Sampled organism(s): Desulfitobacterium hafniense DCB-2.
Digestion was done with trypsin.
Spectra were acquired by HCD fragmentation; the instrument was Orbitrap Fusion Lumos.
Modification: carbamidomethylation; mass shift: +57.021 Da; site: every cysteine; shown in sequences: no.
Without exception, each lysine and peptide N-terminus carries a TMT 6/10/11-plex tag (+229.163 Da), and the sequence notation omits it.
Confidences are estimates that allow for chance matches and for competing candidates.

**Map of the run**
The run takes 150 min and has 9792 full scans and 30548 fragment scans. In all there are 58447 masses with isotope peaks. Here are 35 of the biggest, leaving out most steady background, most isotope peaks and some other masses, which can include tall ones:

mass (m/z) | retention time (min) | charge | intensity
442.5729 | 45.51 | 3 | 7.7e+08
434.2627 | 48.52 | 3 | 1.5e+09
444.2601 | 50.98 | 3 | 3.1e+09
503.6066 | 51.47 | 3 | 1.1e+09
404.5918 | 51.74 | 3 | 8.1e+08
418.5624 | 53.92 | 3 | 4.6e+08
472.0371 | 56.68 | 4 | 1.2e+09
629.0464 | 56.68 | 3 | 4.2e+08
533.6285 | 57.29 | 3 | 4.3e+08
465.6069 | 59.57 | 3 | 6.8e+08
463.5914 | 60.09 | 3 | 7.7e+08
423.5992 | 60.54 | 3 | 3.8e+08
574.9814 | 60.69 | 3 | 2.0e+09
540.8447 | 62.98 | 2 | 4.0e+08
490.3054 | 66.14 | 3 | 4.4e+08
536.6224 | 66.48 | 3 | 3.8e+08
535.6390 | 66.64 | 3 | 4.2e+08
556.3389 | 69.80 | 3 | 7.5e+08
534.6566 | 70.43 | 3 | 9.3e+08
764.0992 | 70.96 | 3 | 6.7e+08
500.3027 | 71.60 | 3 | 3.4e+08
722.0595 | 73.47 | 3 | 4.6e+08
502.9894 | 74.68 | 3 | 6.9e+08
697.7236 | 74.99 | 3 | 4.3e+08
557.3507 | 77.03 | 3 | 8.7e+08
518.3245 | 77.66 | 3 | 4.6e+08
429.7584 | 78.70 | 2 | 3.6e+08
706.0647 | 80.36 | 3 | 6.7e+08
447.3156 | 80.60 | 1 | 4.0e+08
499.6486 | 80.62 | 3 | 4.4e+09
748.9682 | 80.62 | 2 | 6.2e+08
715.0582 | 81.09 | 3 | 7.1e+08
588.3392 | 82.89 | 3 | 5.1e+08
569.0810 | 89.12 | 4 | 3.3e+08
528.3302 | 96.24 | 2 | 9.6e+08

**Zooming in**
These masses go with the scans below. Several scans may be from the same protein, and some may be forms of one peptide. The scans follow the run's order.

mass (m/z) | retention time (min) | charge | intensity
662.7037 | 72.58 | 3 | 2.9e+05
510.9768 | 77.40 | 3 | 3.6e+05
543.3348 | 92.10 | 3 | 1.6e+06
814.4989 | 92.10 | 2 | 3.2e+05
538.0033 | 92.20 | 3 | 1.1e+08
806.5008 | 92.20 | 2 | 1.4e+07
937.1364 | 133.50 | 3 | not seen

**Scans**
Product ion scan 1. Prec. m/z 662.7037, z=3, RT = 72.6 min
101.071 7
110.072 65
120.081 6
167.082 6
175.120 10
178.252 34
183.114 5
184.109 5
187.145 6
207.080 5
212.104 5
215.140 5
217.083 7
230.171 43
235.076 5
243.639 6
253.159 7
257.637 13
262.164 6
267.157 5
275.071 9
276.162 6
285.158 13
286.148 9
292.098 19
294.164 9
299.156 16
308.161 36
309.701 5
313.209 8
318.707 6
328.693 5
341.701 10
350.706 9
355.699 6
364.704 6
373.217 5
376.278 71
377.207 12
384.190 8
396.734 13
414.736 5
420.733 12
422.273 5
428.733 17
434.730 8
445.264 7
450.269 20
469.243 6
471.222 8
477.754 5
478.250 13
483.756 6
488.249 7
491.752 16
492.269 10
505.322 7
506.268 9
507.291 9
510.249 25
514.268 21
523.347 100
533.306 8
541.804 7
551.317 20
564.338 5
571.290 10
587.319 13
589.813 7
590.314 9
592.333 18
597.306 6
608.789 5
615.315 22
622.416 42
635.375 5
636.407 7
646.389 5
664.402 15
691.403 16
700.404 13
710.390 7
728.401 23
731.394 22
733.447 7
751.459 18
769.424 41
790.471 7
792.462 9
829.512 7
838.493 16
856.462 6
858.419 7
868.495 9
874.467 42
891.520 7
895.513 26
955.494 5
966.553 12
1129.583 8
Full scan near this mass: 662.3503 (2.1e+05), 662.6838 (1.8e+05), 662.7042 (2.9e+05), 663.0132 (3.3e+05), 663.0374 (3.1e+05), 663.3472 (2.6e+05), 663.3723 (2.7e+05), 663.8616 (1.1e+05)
Fragment ions:
y1: 376.278
imm(H): 110.072
cleaved tag: 230.171
b6: 731.394
y7-17^2: 551.317
y3: 691.403
b8^2: 491.752
b10-18^2 13C: 590.314
b7^2: 434.730
y5: 891.520
y4: 790.471
y2: 505.322
b10-18^2: 589.813
imm(Q): 101.071
Proposed peptide: AASSQGHNITVWEK (firm)

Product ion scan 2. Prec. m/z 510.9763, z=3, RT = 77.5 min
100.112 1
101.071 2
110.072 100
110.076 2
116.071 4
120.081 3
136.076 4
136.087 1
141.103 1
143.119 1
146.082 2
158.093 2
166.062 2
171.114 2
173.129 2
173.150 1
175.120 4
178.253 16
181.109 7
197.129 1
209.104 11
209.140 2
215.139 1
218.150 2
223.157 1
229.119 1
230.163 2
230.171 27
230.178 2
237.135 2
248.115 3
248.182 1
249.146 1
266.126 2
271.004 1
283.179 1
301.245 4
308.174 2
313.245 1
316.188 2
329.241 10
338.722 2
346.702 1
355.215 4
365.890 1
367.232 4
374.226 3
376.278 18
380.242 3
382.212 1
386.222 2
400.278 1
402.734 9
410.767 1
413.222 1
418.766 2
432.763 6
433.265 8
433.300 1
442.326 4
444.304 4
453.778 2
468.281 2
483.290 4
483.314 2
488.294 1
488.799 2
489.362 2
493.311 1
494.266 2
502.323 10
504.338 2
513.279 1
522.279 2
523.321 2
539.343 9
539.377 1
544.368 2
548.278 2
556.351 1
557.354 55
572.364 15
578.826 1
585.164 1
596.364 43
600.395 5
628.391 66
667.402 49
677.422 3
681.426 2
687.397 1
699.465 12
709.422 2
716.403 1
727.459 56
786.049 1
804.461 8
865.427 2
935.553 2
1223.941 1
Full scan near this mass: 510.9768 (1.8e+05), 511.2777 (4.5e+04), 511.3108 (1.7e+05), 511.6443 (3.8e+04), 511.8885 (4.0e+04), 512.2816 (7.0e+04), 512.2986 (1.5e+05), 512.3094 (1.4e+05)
Fragment ions:
imm(H): 110.072
b4: 628.391
b5: 727.459
b3: 557.354
y4: 667.402
y3: 596.364
cleaved tag: 230.171
y1: 376.278
a5: 699.465
int HA: 209.104
b1: 329.241
y5^2: 402.734
y2: 539.343
y5: 804.461
int HA-28: 181.109
b6^2: 432.763
a4: 600.395
a1: 301.245
b2: 442.326
imm(Y): 136.076
int HAG: 266.126
int AVH: 308.174
int VH-28: 209.140
b7^2: 468.281
b7: 935.553
int AV: 171.114
int VH: 237.135
int LD: 229.119
int AV-28: 143.119
Proposed peptide: VLDAVHAGYK (firm)

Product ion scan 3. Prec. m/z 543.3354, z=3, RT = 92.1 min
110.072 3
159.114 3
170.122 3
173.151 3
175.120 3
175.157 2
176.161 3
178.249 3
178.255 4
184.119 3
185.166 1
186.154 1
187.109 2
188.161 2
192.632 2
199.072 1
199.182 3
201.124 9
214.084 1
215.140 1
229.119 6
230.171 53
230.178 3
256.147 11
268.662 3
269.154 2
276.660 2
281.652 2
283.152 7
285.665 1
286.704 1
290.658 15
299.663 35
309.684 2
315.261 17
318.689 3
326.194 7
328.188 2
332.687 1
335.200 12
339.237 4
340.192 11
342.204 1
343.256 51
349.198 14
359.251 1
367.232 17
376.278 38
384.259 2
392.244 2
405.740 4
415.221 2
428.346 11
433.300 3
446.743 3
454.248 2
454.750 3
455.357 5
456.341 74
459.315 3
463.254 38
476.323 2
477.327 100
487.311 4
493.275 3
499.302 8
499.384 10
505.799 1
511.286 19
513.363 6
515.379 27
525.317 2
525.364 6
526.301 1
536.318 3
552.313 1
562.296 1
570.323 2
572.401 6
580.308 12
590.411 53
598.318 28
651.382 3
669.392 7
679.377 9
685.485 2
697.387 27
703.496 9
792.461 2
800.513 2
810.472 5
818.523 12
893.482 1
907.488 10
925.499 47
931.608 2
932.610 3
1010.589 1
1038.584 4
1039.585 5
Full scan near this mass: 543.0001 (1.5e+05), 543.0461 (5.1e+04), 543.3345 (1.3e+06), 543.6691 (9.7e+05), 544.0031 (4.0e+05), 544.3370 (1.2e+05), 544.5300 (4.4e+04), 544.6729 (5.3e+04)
Fragment ions: -
Proposed peptide: unknown

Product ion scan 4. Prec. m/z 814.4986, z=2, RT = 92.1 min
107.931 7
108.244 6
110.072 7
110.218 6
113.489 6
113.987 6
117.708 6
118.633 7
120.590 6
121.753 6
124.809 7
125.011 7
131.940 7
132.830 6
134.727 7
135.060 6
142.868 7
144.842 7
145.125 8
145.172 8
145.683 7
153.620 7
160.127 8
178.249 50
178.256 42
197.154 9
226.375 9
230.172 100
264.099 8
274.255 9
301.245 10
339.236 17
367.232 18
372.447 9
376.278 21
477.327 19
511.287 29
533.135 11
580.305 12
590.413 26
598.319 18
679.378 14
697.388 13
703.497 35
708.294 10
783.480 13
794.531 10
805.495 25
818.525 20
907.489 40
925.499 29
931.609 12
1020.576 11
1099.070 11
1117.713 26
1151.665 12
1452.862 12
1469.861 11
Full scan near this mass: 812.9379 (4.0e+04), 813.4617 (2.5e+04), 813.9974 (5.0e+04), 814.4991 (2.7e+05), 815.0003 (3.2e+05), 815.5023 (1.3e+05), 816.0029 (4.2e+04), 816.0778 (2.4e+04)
Fragment ions:
cleaved tag: 230.172
b6-18: 907.489
y4: 703.497
b2: 511.287
b6: 925.499
y8: 1117.713
y3: 590.413
p-18^2: 805.495
y1: 376.278
y5: 818.525
y2: 477.327
b3: 598.319
b4-18: 679.378
b4: 697.388
b3-18: 580.305
y6: 931.609
b8: 1151.665
b7-18: 1020.576
imm(H): 110.072
Proposed peptide: H[+15.9949]QSVLDILTK (speculative)

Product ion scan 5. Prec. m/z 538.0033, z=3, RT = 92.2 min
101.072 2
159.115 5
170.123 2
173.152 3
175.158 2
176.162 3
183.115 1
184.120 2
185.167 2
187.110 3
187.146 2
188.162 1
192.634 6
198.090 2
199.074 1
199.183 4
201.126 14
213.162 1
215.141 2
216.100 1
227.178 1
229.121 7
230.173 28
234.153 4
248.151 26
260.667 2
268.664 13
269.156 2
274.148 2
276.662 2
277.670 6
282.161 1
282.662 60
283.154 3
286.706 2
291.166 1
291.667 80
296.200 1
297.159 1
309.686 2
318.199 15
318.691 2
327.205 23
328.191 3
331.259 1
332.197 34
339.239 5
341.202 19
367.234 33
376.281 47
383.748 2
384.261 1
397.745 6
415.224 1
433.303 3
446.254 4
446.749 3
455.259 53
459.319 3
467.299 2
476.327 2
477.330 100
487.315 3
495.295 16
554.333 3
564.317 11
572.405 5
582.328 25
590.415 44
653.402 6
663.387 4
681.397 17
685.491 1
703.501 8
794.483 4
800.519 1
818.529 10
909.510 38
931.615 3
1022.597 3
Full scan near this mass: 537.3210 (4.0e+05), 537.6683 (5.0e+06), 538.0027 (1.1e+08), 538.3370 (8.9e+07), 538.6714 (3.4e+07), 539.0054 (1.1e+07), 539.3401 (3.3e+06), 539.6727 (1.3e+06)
Fragment ions:
y2: 477.330
b3^2: 291.667
b3-18^2: 282.662
b6^2: 455.259
y1: 376.281
y3: 590.415
b6: 909.510
b4-18^2: 332.197
b1: 367.234
cleaved tag: 230.173
b2^2: 248.151
b3: 582.328
b4^2: 341.202
b4: 681.397
b2: 495.295
int LD-28: 201.126
b3-18: 564.317
y5: 818.529
y4: 703.501
int LD: 229.121
b5^2: 397.745
a4: 653.402
int SV-28: 159.115
a1: 339.239
y3-18: 572.405
b5: 794.483
int IL-28: 199.183
b4-18: 663.387
b6-18^2: 446.254
int VLD: 328.191
y6: 931.615
b6-17^2: 446.749
a3: 554.333
b3-17^2: 283.154
int SV: 187.110
y2-18: 459.319
b7: 1022.597
b1^2: 184.120
imm(Q): 101.072
int LT: 215.141
a2: 467.299
int QS-18: 198.090
int LT-28: 187.146
y3-18^2: 286.706
int VL-28: 185.167
int SVLD: 415.224
int QS: 216.100
y5-18: 800.519
y4-18: 685.491
int VL: 213.162
int IL: 227.178
Proposed peptide: HQSVLDILTK (firm)

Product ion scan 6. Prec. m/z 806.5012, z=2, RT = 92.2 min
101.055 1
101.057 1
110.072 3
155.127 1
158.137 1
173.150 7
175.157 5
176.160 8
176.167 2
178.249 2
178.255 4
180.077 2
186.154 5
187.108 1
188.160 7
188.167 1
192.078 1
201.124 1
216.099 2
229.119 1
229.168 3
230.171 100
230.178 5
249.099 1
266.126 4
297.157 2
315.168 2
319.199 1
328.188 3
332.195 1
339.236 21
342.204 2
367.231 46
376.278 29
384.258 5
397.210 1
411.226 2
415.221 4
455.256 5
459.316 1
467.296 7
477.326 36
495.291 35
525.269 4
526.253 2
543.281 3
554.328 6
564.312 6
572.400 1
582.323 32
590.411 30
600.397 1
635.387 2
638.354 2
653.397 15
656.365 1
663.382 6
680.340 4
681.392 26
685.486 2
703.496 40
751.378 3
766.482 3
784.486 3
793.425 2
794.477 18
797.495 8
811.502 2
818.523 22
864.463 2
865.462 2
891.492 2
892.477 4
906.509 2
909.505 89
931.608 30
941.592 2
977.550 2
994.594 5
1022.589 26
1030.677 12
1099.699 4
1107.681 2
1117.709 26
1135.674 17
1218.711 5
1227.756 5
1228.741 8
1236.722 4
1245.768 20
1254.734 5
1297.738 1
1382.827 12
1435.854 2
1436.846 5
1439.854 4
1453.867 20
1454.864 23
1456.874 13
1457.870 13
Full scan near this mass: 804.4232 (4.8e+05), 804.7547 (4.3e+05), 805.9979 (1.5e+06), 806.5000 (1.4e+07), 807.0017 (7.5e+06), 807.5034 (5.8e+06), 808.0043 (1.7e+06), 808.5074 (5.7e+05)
Same neutral mass as scan 5, in a different charge state and at about the same time. Recurring here: scan 5's b6^2, b7, y1, y2, y3, y4, y5 and y6.
Fragment ions:
cleaved tag: 230.171
b6: 909.505
b1: 367.231
y4: 703.496
y2: 477.326
b2: 495.291
b3: 582.323
y6: 931.608
y3: 590.411
y1: 376.278
y8: 1117.709
b7: 1022.589
b4: 681.392
y5: 818.523
a1: 339.236
y9: 1245.768
b5: 794.477
b8: 1135.674
a4: 653.397
y7: 1030.677
y9-17: 1228.741
p-18^2: 797.495
a2: 467.296
b3-18: 564.312
b4-18: 663.382
a3: 554.328
b6^2: 455.256
b9-18: 1218.711
y9-18: 1227.756
a7: 994.594
b6-17: 892.477
int SVLD: 415.221
b9: 1236.722
y8-18: 1099.699
a5: 766.482
imm(H): 110.072
int VLD: 328.188
a8: 1107.681
int QSV: 315.168
b6-18: 891.492
int LDI: 342.204
int QSV-18: 297.157
int QS: 216.099
y4-18: 685.486
y2-18: 459.316
y3-18: 572.400
int LD: 229.119
int LD-28: 201.124
int SV: 187.108
Proposed peptide: HQSVLDILTK (firm)

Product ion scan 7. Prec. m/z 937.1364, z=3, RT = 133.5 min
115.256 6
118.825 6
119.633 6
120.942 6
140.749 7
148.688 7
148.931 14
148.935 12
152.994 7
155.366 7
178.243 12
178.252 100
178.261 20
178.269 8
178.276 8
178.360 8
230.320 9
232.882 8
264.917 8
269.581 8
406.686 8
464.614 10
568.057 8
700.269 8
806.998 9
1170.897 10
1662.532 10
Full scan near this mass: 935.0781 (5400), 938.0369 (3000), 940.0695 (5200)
Fragment ions: -
Proposed peptide: unidentified

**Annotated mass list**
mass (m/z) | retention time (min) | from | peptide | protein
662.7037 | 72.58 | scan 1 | AASSQGHNITVWEK | NADH:flavin oxidoreductase/NADH oxidase (B8FWN9)
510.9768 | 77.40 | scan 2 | VLDAVHAGYK | NADH:flavin oxidoreductase/NADH oxidase (B8FWN9)
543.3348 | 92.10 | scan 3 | unknown | -
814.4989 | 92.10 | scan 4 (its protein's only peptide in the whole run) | H[+15.9949]QSVLDILTK (only a guess) | DUF1573 domain-containing protein (B8G1T5), if the peptide is right (rests on one peptide)
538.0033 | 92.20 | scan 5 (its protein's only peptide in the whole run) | HQSVLDILTK | DUF1573 domain-containing protein (B8G1T5) (rests on one peptide)
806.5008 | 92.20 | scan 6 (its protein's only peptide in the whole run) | HQSVLDILTK | DUF1573 domain-containing protein (B8G1T5) (rests on one peptide)
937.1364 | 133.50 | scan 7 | unknown | -

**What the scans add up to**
- Scans 1 and 2: 2 peptides of NADH:flavin oxidoreductase/NADH oxidase (Dhaf_4536, B8FWN9). These scans cover residues 397-410 and 660-669 of its 682 residues.